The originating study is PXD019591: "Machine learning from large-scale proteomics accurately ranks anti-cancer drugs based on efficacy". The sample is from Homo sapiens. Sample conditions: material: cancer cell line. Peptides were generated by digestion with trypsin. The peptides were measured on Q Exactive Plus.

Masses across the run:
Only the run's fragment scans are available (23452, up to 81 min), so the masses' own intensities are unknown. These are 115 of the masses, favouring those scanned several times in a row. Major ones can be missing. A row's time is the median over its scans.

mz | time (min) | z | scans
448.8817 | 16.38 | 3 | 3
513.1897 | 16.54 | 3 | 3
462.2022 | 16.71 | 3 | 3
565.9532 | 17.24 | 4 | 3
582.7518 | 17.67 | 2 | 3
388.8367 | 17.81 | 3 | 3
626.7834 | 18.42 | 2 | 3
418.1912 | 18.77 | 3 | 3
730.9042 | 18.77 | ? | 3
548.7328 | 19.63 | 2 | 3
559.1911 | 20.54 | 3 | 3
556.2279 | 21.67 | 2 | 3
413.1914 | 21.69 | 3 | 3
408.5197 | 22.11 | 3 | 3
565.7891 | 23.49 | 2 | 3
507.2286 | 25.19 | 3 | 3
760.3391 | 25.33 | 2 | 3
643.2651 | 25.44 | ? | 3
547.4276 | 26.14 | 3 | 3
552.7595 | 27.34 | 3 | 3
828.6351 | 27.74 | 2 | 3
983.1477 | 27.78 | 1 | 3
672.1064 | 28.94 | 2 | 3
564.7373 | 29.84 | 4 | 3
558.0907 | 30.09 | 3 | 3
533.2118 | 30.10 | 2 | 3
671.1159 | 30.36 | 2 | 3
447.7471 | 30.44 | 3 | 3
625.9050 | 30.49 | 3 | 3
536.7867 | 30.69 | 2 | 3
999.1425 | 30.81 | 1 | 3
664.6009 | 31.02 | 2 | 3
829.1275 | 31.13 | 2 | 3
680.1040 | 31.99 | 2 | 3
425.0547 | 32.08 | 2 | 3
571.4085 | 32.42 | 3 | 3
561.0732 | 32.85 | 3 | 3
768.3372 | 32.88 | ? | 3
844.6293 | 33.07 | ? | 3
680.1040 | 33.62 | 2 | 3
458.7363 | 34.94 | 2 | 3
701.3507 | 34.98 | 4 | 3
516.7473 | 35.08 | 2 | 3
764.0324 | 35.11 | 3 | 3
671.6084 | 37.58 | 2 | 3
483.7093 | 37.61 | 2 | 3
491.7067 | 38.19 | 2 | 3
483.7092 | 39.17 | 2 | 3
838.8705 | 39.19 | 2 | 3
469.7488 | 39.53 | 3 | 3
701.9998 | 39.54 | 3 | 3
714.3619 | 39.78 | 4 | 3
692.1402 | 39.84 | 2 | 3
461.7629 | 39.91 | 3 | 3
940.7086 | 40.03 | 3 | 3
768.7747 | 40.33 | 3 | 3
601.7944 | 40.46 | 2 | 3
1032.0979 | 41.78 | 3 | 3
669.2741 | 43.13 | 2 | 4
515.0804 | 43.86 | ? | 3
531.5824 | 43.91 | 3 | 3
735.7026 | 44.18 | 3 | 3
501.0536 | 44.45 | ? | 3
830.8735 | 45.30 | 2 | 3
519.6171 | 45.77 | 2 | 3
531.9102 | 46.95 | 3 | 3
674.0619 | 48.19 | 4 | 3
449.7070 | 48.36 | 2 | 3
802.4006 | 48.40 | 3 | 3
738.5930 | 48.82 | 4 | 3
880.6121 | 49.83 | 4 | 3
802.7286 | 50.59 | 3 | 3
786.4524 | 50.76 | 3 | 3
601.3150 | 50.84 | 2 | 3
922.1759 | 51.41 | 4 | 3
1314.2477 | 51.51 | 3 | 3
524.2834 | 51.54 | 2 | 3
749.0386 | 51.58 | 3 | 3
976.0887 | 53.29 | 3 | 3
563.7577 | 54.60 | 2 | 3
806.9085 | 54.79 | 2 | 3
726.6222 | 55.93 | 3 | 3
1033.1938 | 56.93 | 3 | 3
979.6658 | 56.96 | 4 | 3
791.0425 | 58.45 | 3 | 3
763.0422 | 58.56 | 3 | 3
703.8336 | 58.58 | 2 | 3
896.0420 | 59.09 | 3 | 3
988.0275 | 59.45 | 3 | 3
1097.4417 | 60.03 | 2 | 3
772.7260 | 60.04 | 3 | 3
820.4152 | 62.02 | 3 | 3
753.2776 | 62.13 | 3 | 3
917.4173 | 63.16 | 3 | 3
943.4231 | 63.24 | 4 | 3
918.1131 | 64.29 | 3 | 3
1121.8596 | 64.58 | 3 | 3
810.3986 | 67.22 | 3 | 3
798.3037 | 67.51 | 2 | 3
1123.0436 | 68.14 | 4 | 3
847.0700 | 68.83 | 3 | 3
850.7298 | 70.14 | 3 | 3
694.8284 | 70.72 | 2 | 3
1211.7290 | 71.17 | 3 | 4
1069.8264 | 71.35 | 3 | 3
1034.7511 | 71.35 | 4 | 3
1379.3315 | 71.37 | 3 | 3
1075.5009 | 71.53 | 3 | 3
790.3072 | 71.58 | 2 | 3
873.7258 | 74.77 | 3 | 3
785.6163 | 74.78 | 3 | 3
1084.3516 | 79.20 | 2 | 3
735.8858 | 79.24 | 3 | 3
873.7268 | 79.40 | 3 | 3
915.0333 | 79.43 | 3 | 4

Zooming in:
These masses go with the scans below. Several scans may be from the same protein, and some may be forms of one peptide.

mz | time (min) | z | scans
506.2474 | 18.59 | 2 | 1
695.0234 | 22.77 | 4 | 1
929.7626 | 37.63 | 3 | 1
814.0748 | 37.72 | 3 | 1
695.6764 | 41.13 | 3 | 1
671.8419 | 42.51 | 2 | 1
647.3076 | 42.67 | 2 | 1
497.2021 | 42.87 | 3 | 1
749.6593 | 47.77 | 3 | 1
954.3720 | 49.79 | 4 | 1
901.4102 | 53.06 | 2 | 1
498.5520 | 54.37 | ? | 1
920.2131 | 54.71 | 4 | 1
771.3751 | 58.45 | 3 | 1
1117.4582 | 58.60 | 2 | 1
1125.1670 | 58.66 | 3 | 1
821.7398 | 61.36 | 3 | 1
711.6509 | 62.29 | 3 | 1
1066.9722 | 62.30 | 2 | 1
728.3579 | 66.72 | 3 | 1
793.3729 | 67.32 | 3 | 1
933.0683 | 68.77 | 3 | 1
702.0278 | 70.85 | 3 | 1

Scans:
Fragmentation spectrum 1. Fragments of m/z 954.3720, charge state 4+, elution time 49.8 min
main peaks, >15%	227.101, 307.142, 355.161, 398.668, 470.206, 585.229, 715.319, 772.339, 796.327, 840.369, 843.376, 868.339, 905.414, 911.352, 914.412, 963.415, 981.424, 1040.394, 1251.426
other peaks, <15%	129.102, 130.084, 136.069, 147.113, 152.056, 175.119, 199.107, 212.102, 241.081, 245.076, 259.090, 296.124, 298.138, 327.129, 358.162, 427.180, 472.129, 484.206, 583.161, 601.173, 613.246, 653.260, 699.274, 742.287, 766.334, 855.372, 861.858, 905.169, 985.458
Peak labels: y1-H2O (129.102), y1-NH3 (130.084), y1 (147.113), internal-PE-CO (199.107), internal-PN (212.102), internal-PE (227.101), internal-EE-H2O (241.081), internal-DE (245.076), internal-EE (259.090), y2 (307.142), internal-DPN (327.129), internal-PEQ (355.161), y6++ (398.668), y3 (470.206), y4 (585.229), internal-PEQEE (613.246), y5 (699.274), internal-PEQEEE (742.287), y6 (796.327), b16++ (861.858), b9 (868.339), y7 (911.352), b10-H2O (963.415), b10 (981.424), y8 (1040.394)
Best hit: GSAPHSESDLPEQEEEILGS(ph)DDDEQEDPNDYC(cam)K [good]
Protein: SRSF protein kinase 1 (SRPK1, Q96SB4)

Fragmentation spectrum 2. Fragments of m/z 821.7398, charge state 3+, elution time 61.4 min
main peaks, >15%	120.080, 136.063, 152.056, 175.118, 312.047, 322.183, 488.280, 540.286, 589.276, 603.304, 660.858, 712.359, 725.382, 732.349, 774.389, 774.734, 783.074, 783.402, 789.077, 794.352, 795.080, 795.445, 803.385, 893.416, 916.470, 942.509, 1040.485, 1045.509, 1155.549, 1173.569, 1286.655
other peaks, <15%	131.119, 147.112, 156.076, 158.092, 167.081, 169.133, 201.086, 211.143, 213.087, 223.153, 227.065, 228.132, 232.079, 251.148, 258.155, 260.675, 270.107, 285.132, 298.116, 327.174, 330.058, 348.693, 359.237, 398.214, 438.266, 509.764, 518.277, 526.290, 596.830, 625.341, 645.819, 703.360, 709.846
Peak labels: imm F (120.080), y1-NH3 (158.092), y1 (175.118), internal-AE (201.086), internal-HL-CO (223.153), internal-QV (228.132), internal-HL (251.148), b2 (258.155), internal-FH (285.132), b3-H3PO4 (327.174), b7-H3PO4++ (348.693), y3 (359.237), b4-H3PO4 (398.214), y4 (488.280), b10-H3PO4++ (540.286), b10++ (589.276), b11-H3PO4++ (596.830), y5 (603.304), b6-H3PO4 (625.341), b11++ (645.819), b12-H3PO4++ (660.858), y12-H2O++ (703.360), b12++ (709.846), y12++ (712.359), b13-H3PO4++ (725.382), y6 (732.349), parent-H3PO4+++ (789.077), b7 (794.352), b8-H3PO4 (795.445), y7 (803.385), b8 (893.416), y8 (916.470), b9-H3PO4 (942.509), b9 (1040.485), y9 (1045.509), y10-H2O (1155.549), y10 (1173.569), y11 (1286.655)
Best hit: RTS(ph)AQVAVFHLQEIAEDELAR [good]; else RT(ph)SAQVAVFHLQEIAEDELAR [speculative]
Too few site-determining ions to place the modification firmly.
Protein: Zinc finger protein 512B (ZNF512B, Q96KM6)

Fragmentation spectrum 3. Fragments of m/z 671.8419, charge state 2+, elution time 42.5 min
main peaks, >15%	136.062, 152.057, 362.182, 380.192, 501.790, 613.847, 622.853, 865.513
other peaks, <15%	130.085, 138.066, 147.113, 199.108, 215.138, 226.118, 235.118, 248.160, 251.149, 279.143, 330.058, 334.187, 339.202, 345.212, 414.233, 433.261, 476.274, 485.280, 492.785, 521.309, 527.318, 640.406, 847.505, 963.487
Peak labels: y1-NH3 (130.085), y1 (147.113), internal-PT (199.108), a2 (215.138), internal-PQ (226.118), internal-HP (235.118), y2 (248.160), internal-LH (251.149), internal-PQL (339.202), y3 (345.212), b3-H2O (362.182), b3 (380.192), y4-H3PO4 (414.233), y8-H3PO4++ (433.261), y9-H3PO4++ (501.790), y5-H3PO4 (527.318), parent-H3PO4++ (622.853), y6-H3PO4 (640.406), y8-H3PO4 (865.513), y8 (963.487)
Best hit: ELHPQLLS(ph)PTK [firm]
Protein: Guanine nucleotide exchange factor for Rab-3A (RAB3IL1, Q8TBN0)

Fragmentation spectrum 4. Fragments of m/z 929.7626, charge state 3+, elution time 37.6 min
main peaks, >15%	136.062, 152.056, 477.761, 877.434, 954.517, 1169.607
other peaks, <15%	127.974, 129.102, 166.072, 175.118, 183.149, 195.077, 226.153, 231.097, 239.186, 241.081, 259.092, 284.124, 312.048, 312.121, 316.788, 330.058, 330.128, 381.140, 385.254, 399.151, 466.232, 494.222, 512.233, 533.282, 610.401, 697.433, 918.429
Peak labels: y1 (175.118), internal-PK (226.153), a2 (231.097), b2-H2O (241.081), b2 (259.092), b3-H2O (312.121), b3 (330.128), y3 (385.254), b4-H2O (399.151), y8++ (477.761), b5-H2O (512.233), y9-NH3++ (533.282), y5 (610.401), y6 (697.433), y16++ (877.434), y8 (954.517), y10 (1169.607)
Best hit: EEASLLSHS(ph)PGTSNQSQPC(cam)SPKPIR [tentative]; else EEASLLS(ph)HSPGTSNQSQPC(cam)SPKPIR [speculative]; else EEAS(ph)LLSHSPGTSNQSQPC(cam)SPKPIR [speculative]
Too few site-determining ions to place the modification firmly.
Protein: mRNA (2'-O-methyladenosine-N(6)-)-methyltransferase (PCIF1, Q9H4Z3)

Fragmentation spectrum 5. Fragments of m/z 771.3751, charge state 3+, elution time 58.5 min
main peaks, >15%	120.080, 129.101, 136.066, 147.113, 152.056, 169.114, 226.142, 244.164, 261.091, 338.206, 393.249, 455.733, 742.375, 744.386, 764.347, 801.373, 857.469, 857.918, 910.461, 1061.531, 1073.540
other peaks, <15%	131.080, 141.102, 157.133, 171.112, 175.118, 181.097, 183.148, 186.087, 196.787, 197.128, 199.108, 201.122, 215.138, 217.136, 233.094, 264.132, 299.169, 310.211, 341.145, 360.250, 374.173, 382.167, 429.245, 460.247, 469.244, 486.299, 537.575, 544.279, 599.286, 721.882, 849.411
Peak labels: y1-H2O (129.101), y1 (147.113), internal-LG (171.112), internal-GQ (186.087), a2 (197.128), internal-ME-CO (233.094), y2 (244.164), internal-ME (261.091), y5-H2O++ (299.169), a3 (310.211), b3 (338.206), internal-LME (374.173), y7++ (429.245), b4 (469.244), y4 (486.299), y6 (744.386), y13-NH3++ (764.347), y14++ (801.373), y15-NH3++ (849.411), y7 (857.469), y15++ (857.918), y9 (1073.540)
Best hit: (pyro)-QLLMELGQNNDSEIEENKPK [firm]
Protein: Inositol hexakisphosphate and diphosphoinositol-pentakisphosphate kinase 2 (PPIP5K2, O43314)

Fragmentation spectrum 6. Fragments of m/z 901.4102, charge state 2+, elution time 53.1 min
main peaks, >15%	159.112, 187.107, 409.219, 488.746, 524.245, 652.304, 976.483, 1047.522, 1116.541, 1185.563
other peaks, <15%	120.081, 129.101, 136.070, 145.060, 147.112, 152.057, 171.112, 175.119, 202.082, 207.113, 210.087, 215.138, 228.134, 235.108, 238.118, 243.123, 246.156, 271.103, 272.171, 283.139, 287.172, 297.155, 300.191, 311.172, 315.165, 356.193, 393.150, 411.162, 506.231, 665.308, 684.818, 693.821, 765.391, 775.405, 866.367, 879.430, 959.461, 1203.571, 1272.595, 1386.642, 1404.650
Peak labels: internal-GS (145.060), a2 (159.112), internal-LG (171.112), y1 (175.119), b2 (187.107), internal-GGS (202.082), internal-YA-CO (207.113), internal-NL (228.134), internal-YA (235.108), y2 (246.156), internal-APN (283.139), b3 (300.191), internal-LGGS (315.165), internal-NLQ (356.193), y3 (409.219), y8++ (488.746), y4-H2O (506.231), y4 (524.245), y5 (652.304), y6 (765.391), y7 (879.430), y8-NH3 (959.461), y8 (976.483), y9 (1047.522), y10-H3PO4 (1116.541), y11-H3PO4 (1203.571), y14-H3PO4 (1404.650)
Best hit: SVLGGSSS(ph)APNLQDYAR [good]; else SVLGGSS(ph)SAPNLQDYAR [speculative]
Too few site-determining ions to place the modification firmly.
Protein: Inositol hexakisphosphate and diphosphoinositol-pentakisphosphate kinase 2 (PPIP5K2, O43314)

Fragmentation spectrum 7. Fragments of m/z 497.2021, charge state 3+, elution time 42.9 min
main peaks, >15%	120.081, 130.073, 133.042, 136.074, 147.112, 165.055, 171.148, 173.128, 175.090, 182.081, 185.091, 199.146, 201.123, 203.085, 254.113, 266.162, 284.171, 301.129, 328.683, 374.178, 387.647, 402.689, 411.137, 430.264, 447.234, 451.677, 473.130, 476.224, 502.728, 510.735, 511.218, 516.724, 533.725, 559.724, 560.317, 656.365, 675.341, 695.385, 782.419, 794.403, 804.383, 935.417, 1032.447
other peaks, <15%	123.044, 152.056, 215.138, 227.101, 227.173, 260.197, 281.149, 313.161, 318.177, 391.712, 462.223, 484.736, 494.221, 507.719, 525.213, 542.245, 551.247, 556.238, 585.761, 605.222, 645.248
Peak labels: imm F (120.081), imm C(cam) (133.042), imm Y (136.074), y1 (182.081), y2 (281.149), b3-H3PO4 (313.161), b7-H3PO4++ (374.178), b6++ (387.647), b8-H3PO4++ (402.689), b3 (411.137), b8++ (451.677), b9-H3PO4++ (476.224), b9++ (525.213), b10-H3PO4++ (556.238), b10++ (605.222), b5 (645.248)
Best hit: SRS(ph)PHEAGFC(cam)VY [fair]; else S(ph)RSPHEAGFC(cam)VY [speculative]
Too few site-determining ions to place the modification firmly.
Protein: RNA-binding protein 12 (RBM12, Q9NTZ6)

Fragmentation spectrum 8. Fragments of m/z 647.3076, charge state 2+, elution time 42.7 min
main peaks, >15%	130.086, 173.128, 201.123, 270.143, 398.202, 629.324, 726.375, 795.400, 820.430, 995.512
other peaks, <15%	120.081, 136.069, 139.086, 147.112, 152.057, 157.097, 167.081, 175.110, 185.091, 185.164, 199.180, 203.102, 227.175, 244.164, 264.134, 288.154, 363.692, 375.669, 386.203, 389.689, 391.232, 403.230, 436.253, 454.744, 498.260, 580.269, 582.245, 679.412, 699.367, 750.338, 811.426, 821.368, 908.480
Peak labels: y1-NH3 (130.086), y1 (147.112), a2 (173.128), b2 (201.123), b3-H2O (270.143), b3 (288.154), y6++ (363.692), y3-NH3 (386.203), y7-H3PO4++ (398.202), y3 (403.230), y8-H3PO4++ (454.744), y9-H3PO4++ (498.260), internal-PPEQQ (580.269), y5 (629.324), y6 (726.375), y7-H3PO4 (795.400), y8-H3PO4 (908.480), y9-H3PO4 (995.512)
Best hit: SISLS(ph)PPEQQK [firm]
Protein: Arf-GAP with coiled-coil, ANK repeat and PH domain-containing protein 2 (ACAP2, Q15057)

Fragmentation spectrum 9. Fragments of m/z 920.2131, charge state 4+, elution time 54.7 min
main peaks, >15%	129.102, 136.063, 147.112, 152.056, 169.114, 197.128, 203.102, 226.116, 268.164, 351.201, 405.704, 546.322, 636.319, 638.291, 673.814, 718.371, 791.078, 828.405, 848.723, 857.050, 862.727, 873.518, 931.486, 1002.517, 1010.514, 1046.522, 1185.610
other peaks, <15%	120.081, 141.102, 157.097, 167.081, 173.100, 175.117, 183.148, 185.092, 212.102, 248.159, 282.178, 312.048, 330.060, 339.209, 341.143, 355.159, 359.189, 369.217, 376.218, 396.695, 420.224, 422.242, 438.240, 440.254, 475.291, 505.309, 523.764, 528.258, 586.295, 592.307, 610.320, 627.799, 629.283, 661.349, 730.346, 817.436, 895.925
Peak labels: y1-H2O (129.102), y1 (147.112), y2 (248.159), internal-APV (268.164), internal-IPA (282.178), internal-EPN (341.143), b4-H2O (351.201), y3-NH3 (359.189), b4 (369.217), y3 (376.218), b5-H2O (422.242), b5 (440.254), y4 (475.291), y5 (546.322), b7-H2O (610.320), y12-NH3++ (627.799), y12++ (636.319), y6 (661.349), y7 (718.371), y8 (817.436), y9 (931.486), y19++ (1010.514), y23-H3PO4++ (1185.610)
Best hit: TAPVASTPSSTPIPALS(ph)PPTKVPEPNENVGDAVQTK [fair]; else TAPVASTPSST(ph)PIPALSPPTKVPEPNENVGDAVQTK [speculative]
Too few site-determining ions to place the modification firmly.
Protein: Pogo transposable element with ZNF domain (POGZ, Q7Z3K3), if the peptide is right

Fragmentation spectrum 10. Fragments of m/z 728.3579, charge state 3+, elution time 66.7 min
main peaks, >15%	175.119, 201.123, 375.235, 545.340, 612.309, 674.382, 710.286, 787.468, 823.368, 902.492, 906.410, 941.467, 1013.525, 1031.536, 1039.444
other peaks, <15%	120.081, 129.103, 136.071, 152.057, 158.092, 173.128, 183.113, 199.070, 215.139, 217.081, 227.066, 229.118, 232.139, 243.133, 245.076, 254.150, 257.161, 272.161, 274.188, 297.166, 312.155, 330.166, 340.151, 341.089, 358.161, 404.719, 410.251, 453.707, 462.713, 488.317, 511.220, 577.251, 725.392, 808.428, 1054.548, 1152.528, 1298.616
Peak labels: y1-NH3 (158.092), internal-LS-CO (173.128), y1 (175.119), internal-LS-H2O (183.113), internal-TD-H2O (199.070), internal-LS (201.123), internal-LT (215.139), internal-TD (217.081), internal-ED-H2O (227.066), internal-DL (229.118), internal-LE (243.133), internal-ED (245.076), internal-GLT-H2O (254.150), y2-NH3 (257.161), internal-GLT (272.161), y2 (274.188), b3-H3PO4 (297.166), internal-DLT-H2O (312.155), internal-DLT (330.166), internal-DLE-H2O (340.151), internal-DLE (358.161), y3 (375.235), b4-H3PO4 (410.251), b8-H2O++ (453.707), b8++ (462.713), y4 (488.317), b9-H2O++ (511.220), y5 (545.340), b5-H2O (577.251), b6-H3PO4 (612.309), y6 (674.382), b6 (710.286), b7-H3PO4 (725.392), y7 (787.468), b7 (823.368), y8 (902.492), b8-H2O (906.410), b9-H3PO4 (941.467), y9-H2O (1013.525), y9 (1031.536), b9 (1039.444), b10-H3PO4 (1054.548), b10 (1152.528), b12-H3PO4 (1298.616)
Best hit: RAS(ph)LSDLTDLEDIEGLTVR [firm]
Protein: E3 ubiquitin-protein ligase rififylin (RFFL, Q8WZ73)

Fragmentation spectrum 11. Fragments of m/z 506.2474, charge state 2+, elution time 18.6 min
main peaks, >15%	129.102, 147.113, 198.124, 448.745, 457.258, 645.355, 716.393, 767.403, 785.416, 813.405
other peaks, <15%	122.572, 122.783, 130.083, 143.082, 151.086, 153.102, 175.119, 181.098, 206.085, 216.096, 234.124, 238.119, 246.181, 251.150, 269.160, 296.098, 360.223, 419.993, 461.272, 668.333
Peak labels: y1-H2O (129.102), y1 (147.113), b2-H3PO4 (198.124), internal-TGG (216.096), y2 (246.181), b3-H3PO4 (269.160), b2 (296.098), y4 (360.223), parent-H3PO4++ (457.258), y5 (461.272), y7 (645.355), b8-H3PO4 (668.333), y8 (716.393), b9-H3PO4 (767.403), y9-H3PO4 (785.416)
Best hit: KS(ph)APSTGGVK [firm]
Protein: Histone H3.3 (H3-3A, P84243)

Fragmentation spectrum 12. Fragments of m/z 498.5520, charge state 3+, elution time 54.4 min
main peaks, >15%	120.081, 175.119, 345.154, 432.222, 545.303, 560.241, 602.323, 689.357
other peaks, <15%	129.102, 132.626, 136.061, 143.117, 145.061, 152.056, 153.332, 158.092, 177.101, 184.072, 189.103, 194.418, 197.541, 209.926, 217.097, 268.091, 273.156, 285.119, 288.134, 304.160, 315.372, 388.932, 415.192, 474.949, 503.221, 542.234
Peak labels: imm F (120.081), internal-SG (145.061), y1-NH3 (158.092), y1 (175.119), y4++ (273.156), b3-H3PO4 (285.119), y2 (304.160), y3-NH3 (415.192), y3 (432.222), b5-H3PO4 (503.221), y4 (545.303), b6-H3PO4 (560.241), y5 (602.323), y6 (689.357)
Best hit: S(ph)QSFAGFSGLQER [fair]; else SQS(ph)FAGFSGLQER [speculative]
Too few site-determining ions to place the modification firmly.
Protein: Rho family-interacting cell polarization regulator 2 (RIPOR2, Q9Y4F9)

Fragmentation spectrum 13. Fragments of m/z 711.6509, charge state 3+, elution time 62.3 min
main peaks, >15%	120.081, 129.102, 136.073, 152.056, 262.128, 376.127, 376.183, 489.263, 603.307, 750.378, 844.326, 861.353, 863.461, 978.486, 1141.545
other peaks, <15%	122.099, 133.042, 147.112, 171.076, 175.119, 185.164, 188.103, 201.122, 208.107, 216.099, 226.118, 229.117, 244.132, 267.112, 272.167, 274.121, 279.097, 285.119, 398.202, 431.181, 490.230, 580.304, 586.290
Peak labels: imm F (120.081), y1-H2O (129.102), imm C(cam) (133.042), y1 (147.112), a2 (188.103), internal-DI-CO (201.122), b2 (216.099), internal-DI (229.117), y2-H2O (244.132), internal-C(cam)L (274.121), internal-YD (279.097), b3 (376.127), y3 (376.183), y4 (489.263), internal-DIFN (490.230), y5-NH3 (586.290), y5 (603.307), y6 (750.378), b8-NH3 (844.326), b8 (861.353), y7 (863.461), y8 (978.486), y9 (1141.545)
Best hit: NTC(cam)LGSNNMYDIFNLNDK [firm]
Protein: Adhesion G protein-coupled receptor G3 (ADGRG3, Q86Y34)

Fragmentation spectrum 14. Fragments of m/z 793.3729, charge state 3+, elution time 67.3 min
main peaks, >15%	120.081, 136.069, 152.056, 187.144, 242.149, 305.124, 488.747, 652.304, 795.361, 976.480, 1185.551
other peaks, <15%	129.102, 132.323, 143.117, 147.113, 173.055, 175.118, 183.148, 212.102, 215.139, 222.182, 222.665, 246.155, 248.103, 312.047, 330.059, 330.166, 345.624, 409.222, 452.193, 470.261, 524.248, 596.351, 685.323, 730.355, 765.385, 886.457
Peak labels: imm F (120.081), y1 (175.118), internal-PN (212.102), b3 (242.149), y2 (246.155), y3 (409.222), y8++ (488.747), y4 (524.248), y5 (652.304), y6 (765.385), y8 (976.480)
Best hit: AGLFSTSVLGGSS(ph)SAPNLQDYAR [speculative]; else AGLFSTS(ph)VLGGSSSAPNLQDYAR [speculative]; else AGLFSTSVLGGSSS(ph)APNLQDYAR [speculative]; else AGLFS(ph)TSVLGGSSSAPNLQDYAR [speculative]
Too few site-determining ions to place the modification firmly.
Protein: Inositol hexakisphosphate and diphosphoinositol-pentakisphosphate kinase 2 (PPIP5K2, O43314), if the peptide is right

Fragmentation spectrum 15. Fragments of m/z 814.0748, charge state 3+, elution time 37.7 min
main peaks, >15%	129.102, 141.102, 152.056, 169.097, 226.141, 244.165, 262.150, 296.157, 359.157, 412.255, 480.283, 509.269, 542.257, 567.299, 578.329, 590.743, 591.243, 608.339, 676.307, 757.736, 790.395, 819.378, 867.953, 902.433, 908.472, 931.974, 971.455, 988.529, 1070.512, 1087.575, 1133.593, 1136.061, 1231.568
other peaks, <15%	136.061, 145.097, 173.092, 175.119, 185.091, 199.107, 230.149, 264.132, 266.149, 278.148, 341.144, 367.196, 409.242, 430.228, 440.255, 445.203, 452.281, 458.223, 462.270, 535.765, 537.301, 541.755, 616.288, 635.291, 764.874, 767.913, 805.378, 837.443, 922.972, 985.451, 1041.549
Peak labels: y1-H2O (129.102), a2 (141.102), internal-TA-CO (145.097), b2 (169.097), internal-TA (173.092), internal-PT (199.107), internal-TK (230.149), y2 (244.165), b3 (266.149), internal-PPT-H2O (278.148), internal-PPT (296.157), b4 (367.196), internal-PPTL (409.242), y4 (412.255), b5-H2O (462.270), b5 (480.283), internal-PPTLQ (537.301), y12-H3PO4++ (567.299), y6-H3PO4 (578.329), b6 (608.339), y12++ (616.288), y6 (676.307), y16-H3PO4++ (767.913), y23+++ (790.395), y9-H3PO4 (837.443), y18-H3PO4++ (867.953), b19-NH3++ (922.972), y19-H3PO4++ (931.974), y20-H3PO4++ (988.529), y22-H3PO4++ (1087.575), y12-H3PO4 (1133.593), y12 (1231.568)
Best hit: APPTLQAETATKPQATSAPS(ph)PAPK [firm]
Protein: Nuclear envelope pore membrane protein POM 121 (POM121, Q96HA1) (or a close relative)

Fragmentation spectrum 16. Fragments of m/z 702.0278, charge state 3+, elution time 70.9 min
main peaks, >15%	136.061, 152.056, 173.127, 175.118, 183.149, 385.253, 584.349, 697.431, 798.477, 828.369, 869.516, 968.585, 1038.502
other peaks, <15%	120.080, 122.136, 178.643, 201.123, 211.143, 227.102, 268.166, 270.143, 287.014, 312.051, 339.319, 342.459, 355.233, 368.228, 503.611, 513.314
Peak labels: a2 (173.127), y1 (175.118), internal-PI-CO (183.149), b2 (201.123), internal-PI (211.143), internal-GPI (268.166), b3-H3PO4 (270.143), y3-NH3 (368.228), y3 (385.253), y4 (513.314), y5 (584.349), y6 (697.431), y7 (798.477), b9-H3PO4 (828.369), y8 (869.516), y9 (968.585), b11-H3PO4 (1038.502)
Best hit: SIS(ph)LGDSEGPIVATLAQPLR [tentative]; else SISLGDS(ph)EGPIVATLAQPLR [speculative]; else S(ph)ISLGDSEGPIVATLAQPLR [speculative]
Too few site-determining ions to place the modification firmly.
Protein: WD repeat-containing protein 62 (WDR62, O43379)

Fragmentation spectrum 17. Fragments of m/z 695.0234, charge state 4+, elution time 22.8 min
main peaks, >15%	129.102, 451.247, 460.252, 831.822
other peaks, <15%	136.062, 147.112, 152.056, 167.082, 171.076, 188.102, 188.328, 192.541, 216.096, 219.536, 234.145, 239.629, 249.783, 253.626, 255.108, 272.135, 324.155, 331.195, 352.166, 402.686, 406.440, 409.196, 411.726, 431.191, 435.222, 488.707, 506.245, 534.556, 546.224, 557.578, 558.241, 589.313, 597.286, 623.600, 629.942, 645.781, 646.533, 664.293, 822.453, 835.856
Peak labels: y1-H2O (129.102), y1 (147.112), y2 (234.145), b4++ (253.626), b2-NH3 (255.108), b2 (272.135), internal-PPE (324.155), y3 (331.195), b8-H3PO4++ (402.686), y7++ (411.726), y8-H2O++ (451.247), y8++ (460.252), b4 (506.245), b11-H3PO4++ (546.224)
Best hit: DRPHAS(ph)GTDGDES(ph)EEDPPEHKPSK [fair]; else DRPHASGT(ph)DGDES(ph)EEDPPEHKPSK [speculative]
Too few site-determining ions to place the modification firmly.
Protein: Trimethylguanosine synthase (TGS1, Q96RS0)

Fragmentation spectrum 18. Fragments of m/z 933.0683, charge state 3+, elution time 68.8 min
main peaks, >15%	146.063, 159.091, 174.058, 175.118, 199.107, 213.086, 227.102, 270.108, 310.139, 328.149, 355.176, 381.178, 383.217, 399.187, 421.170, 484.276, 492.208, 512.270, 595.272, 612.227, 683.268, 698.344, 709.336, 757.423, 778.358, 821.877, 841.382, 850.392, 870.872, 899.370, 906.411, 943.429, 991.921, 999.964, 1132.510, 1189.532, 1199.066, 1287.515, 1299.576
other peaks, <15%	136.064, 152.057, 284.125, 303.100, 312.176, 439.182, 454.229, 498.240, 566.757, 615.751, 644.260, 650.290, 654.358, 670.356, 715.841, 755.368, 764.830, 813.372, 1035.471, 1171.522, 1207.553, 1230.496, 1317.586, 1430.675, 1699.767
Peak labels: a1 (146.063), imm W (159.091), b1 (174.058), y1 (175.118), internal-EP-CO (199.107), internal-PD (213.086), internal-EP (227.102), internal-GPD (270.108), internal-GPE (284.125), b2 (303.100), internal-PET-H2O (310.139), y2 (312.176), internal-PET (328.149), y6++ (355.176), y3 (383.217), internal-PETA (399.187), internal-PDLQ (454.229), y4 (498.240), internal-PETAL (512.270), y10-H3PO4++ (566.757), y11-H3PO4++ (595.272), b5-H2O (612.227), y10++ (615.751), y11++ (644.260), b6-H2O (683.268), y6 (709.336), y13-H3PO4++ (715.841), y13++ (764.830), y7-H3PO4 (778.358), y15-H3PO4++ (821.877), y16-H3PO4++ (850.392), y15++ (870.872), y16++ (899.370), y8-H3PO4 (906.411), y17-H3PO4++ (943.429), y18-H3PO4++ (999.964), y9-H3PO4 (1035.471), y10-H3PO4 (1132.510), y11-H3PO4 (1189.532), y22-H3PO4++ (1199.066), y10 (1230.496), y11 (1287.515), y12-H3PO4 (1317.586), y13-H3PO4 (1430.675), y16-H3PO4 (1699.767)
Best hit: (ac)-MEPETALWGPDLQGPEQS(ph)PNDAHR [firm]
Protein: Zinc finger protein 629 (ZNF629, Q9UEG4)

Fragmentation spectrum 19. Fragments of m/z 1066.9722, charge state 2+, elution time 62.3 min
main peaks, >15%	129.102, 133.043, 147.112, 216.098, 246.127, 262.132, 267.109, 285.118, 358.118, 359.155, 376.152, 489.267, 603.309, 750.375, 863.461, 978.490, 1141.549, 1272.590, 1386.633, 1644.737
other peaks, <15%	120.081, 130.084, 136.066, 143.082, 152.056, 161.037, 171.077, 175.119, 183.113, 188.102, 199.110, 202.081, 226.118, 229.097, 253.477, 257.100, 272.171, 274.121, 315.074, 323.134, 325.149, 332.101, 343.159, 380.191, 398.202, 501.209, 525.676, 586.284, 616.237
Same neutral mass as scan 13, at another charge and at about the same time. The peaks in common include scan 13's b2, y1, y4, y5, y6, y7, y8 and y9.
Peak labels: imm F (120.081), y1-H2O (129.102), y1-NH3 (130.084), imm C(cam) (133.043), y1 (147.112), a2 (188.102), internal-SN (202.081), b2 (216.098), internal-C(cam)L-CO (246.127), internal-C(cam)L (274.121), internal-LND (343.159), b3-H2O (358.118), y3-NH3 (359.155), y4 (489.267), y5-NH3 (586.284), y5 (603.309), b6-NH3 (616.237), y6 (750.375), y7 (863.461), y8 (978.490), y9 (1141.549), y10 (1272.590), y11 (1386.633), y14 (1644.737)
Best hit: NTC(cam)LGSNNMYDIFNLNDK [firm]
Protein: Adhesion G protein-coupled receptor G3 (ADGRG3, Q86Y34)

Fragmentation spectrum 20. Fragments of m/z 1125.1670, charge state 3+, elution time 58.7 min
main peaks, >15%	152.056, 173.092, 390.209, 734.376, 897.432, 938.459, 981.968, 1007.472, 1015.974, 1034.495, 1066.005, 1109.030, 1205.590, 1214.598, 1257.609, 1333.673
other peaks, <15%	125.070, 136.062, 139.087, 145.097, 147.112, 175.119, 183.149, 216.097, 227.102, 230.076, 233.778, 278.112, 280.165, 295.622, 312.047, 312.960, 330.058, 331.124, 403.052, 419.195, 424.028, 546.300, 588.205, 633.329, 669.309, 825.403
Peak labels: a2 (145.097), b2 (173.092), y1 (175.119), internal-TN (216.097), internal-PE (227.102), internal-ND (230.076), internal-TND (331.124), y4 (390.209), y6 (546.300), y7 (633.329), y8 (734.376), y16++ (825.403), y9 (897.432), y18++ (938.459), y19++ (981.968), y10 (1034.495), y21-H3PO4++ (1066.005), y24-H3PO4++ (1214.598), y12 (1333.673)
Best hit: TATNDEESPLSVS(ph)SPEGTGTWLHYTSGVGTGR [tentative]; else TATNDEESPLS(ph)VSSPEGTGTWLHYTSGVGTGR [speculative]; else TATNDEESPLSVSS(ph)PEGTGTWLHYTSGVGTGR [speculative]; else TATNDEES(ph)PLSVSSPEGTGTWLHYTSGVGTGR [speculative]
Too few site-determining ions to place the modification firmly.
Protein: Inositol hexakisphosphate and diphosphoinositol-pentakisphosphate kinase 2 (PPIP5K2, O43314)

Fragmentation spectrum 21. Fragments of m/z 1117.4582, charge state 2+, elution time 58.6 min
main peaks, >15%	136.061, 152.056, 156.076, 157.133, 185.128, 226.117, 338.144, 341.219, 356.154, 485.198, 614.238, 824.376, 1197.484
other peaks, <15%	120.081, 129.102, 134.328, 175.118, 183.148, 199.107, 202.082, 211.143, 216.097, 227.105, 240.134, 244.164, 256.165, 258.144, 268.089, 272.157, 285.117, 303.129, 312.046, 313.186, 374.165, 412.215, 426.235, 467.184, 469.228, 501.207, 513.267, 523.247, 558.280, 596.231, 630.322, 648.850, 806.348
Peak labels: imm F (120.081), y1 (156.076), a2 (157.133), internal-PI-CO (183.148), b2 (185.128), internal-SN (202.082), internal-PI (211.143), internal-NT (216.097), b3 (256.165), internal-LAS (272.157), internal-SNT-H2O (285.117), internal-SNT (303.129), y3-H2O (338.144), y3 (356.154), internal-ASNT (374.165), y4-H2O (467.184), internal-PIEE (469.228), y4 (485.198), b6 (558.280), y5-H2O (596.231), y5 (614.238), y7 (824.376), y11-H3PO4 (1197.484)
Best hit: ALASNTSFFSGC(cam)S(ph)PIEEEAH [fair]; else ALASNTSFFS(ph)GC(cam)SPIEEEAH [speculative]
Too few site-determining ions to place the modification firmly.
Protein: Chromosome-associated kinesin KIF4A (KIF4A, O95239) (or a close relative)

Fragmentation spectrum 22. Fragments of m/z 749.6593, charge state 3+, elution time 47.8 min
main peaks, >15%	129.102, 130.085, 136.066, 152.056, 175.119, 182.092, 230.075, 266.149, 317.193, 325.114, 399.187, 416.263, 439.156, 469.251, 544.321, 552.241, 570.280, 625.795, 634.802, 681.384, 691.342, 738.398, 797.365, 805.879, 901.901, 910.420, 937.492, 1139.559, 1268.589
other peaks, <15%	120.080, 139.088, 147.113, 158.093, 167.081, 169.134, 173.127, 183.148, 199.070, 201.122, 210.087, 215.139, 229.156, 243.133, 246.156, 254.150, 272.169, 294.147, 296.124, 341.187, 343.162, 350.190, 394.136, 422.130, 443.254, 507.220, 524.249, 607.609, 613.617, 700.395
Peak labels: y1-NH3 (158.093), internal-SL-CO (173.127), y1 (175.119), b2 (199.070), internal-SL (201.122), internal-LE-CO (215.139), internal-DN (230.075), internal-LE (243.133), y2 (246.156), b3-H2O (294.147), y3 (317.193), internal-DNL (343.162), b4 (399.187), y4 (416.263), internal-LSS(ph)A (439.156), y9++ (469.251), y5 (544.321), y11++ (570.280), y12-H2O++ (625.795), y12++ (634.802), y6 (681.384), y13++ (691.342), y7 (738.398), y15-NH3++ (797.365), y15++ (805.879), y9 (937.492), y11 (1139.559), y12 (1268.589)
Best hit: (pyro)-QSLSS(ph)ADNLESDAQGHQVAAR [fair]; else (pyro)-QSLS(ph)SADNLESDAQGHQVAAR [speculative]; else (pyro)-QS(ph)LSSADNLESDAQGHQVAAR [speculative]
Too few site-determining ions to place the modification firmly.
Protein: Brefeldin A-inhibited guanine nucleotide-exchange protein 2 (ARFGEF2, Q9Y6D5)

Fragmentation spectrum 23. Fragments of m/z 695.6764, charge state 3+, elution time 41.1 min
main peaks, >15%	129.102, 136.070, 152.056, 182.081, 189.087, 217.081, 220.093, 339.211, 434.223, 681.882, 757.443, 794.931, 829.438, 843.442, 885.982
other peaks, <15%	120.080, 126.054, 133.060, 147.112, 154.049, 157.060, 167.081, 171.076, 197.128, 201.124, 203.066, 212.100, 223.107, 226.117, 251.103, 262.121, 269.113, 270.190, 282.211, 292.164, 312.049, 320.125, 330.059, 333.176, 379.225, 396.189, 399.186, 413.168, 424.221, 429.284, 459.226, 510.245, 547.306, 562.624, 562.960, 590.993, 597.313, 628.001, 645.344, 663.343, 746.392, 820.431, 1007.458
Peak labels: y1-H2O (129.102), y1 (147.112), a2 (189.087), b2 (217.081), internal-KY (292.164), y3 (333.176), y7++ (379.225), b4-H3PO4 (399.186), internal-PEGE (413.168), y4 (434.223), y5 (547.306), y12++ (681.882), y7 (757.443), y14++ (794.931), y15-H3PO4++ (829.438), y16-H3PO4++ (885.982)
Best hit: SEIS(ph)PEGEKYKPLITGEK [firm]
Protein: Serine/threonine-protein kinase Nek1 (NEK1, Q96PY6)

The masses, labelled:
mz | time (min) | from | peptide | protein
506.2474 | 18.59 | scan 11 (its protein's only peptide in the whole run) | KS(ph)APSTGGVK | H3-3A (rests on one peptide)
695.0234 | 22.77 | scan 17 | DRPHAS(ph)GTDGDES(ph)EEDPPEHKPSK (site uncertain) | TGS1
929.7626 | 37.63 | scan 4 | EEASLLSHS(ph)PGTSNQSQPC(cam)SPKPIR (site uncertain) | PCIF1
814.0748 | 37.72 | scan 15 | APPTLQAETATKPQATSAPS(ph)PAPK | POM121 (or a close relative)
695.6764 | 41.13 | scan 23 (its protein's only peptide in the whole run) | SEIS(ph)PEGEKYKPLITGEK | NEK1 (rests on one peptide)
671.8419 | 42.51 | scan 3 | ELHPQLLS(ph)PTK | RAB3IL1
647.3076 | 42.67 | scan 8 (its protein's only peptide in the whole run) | SISLS(ph)PPEQQK | ACAP2 (rests on one peptide)
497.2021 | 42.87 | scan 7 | SRS(ph)PHEAGFC(cam)VY (site uncertain) | RBM12
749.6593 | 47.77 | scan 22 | (pyro)-QSLSS(ph)ADNLESDAQGHQVAAR (site uncertain) | ARFGEF2
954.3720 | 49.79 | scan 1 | GSAPHSESDLPEQEEEILGS(ph)DDDEQEDPNDYC(cam)K | SRPK1
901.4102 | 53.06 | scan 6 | SVLGGSSS(ph)APNLQDYAR (site uncertain) | PPIP5K2
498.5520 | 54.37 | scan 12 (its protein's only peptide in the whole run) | S(ph)QSFAGFSGLQER (site uncertain) | RIPOR2 (rests on one peptide)
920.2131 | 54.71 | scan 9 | TAPVASTPSSTPIPALS(ph)PPTKVPEPNENVGDAVQTK (uncertain) | POGZ, if the peptide is right
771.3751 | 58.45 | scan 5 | (pyro)-QLLMELGQNNDSEIEENKPK | PPIP5K2
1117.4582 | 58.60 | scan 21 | ALASNTSFFSGC(cam)S(ph)PIEEEAH (site uncertain) | KIF4A (or a close relative)
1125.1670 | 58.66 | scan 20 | TATNDEESPLSVS(ph)SPEGTGTWLHYTSGVGTGR (site uncertain) | PPIP5K2
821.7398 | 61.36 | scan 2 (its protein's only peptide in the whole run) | RTS(ph)AQVAVFHLQEIAEDELAR (site uncertain) | ZNF512B (rests on one peptide)
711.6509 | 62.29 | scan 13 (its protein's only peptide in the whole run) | NTC(cam)LGSNNMYDIFNLNDK | ADGRG3 (rests on one peptide)
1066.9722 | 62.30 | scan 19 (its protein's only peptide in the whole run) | NTC(cam)LGSNNMYDIFNLNDK | ADGRG3 (rests on one peptide)
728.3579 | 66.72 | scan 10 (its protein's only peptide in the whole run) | RAS(ph)LSDLTDLEDIEGLTVR | RFFL (rests on one peptide)
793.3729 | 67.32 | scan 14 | AGLFSTSVLGGSS(ph)SAPNLQDYAR (only a guess) | PPIP5K2, if the peptide is right
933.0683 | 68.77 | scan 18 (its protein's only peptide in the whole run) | (ac)-MEPETALWGPDLQGPEQS(ph)PNDAHR | ZNF629 (rests on one peptide)
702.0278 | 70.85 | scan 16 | SIS(ph)LGDSEGPIVATLAQPLR (site uncertain) | WDR62

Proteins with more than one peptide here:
- Scans 5, 6 and 20: 3 peptides of Inositol hexakisphosphate and diphosphoinositol-pentakisphosphate kinase 2 (PPIP5K2, O43314). These scans cover residues 439-458, 970-1001 and 1067-1083 of its 1243 residues. Scan 14 may belong here too.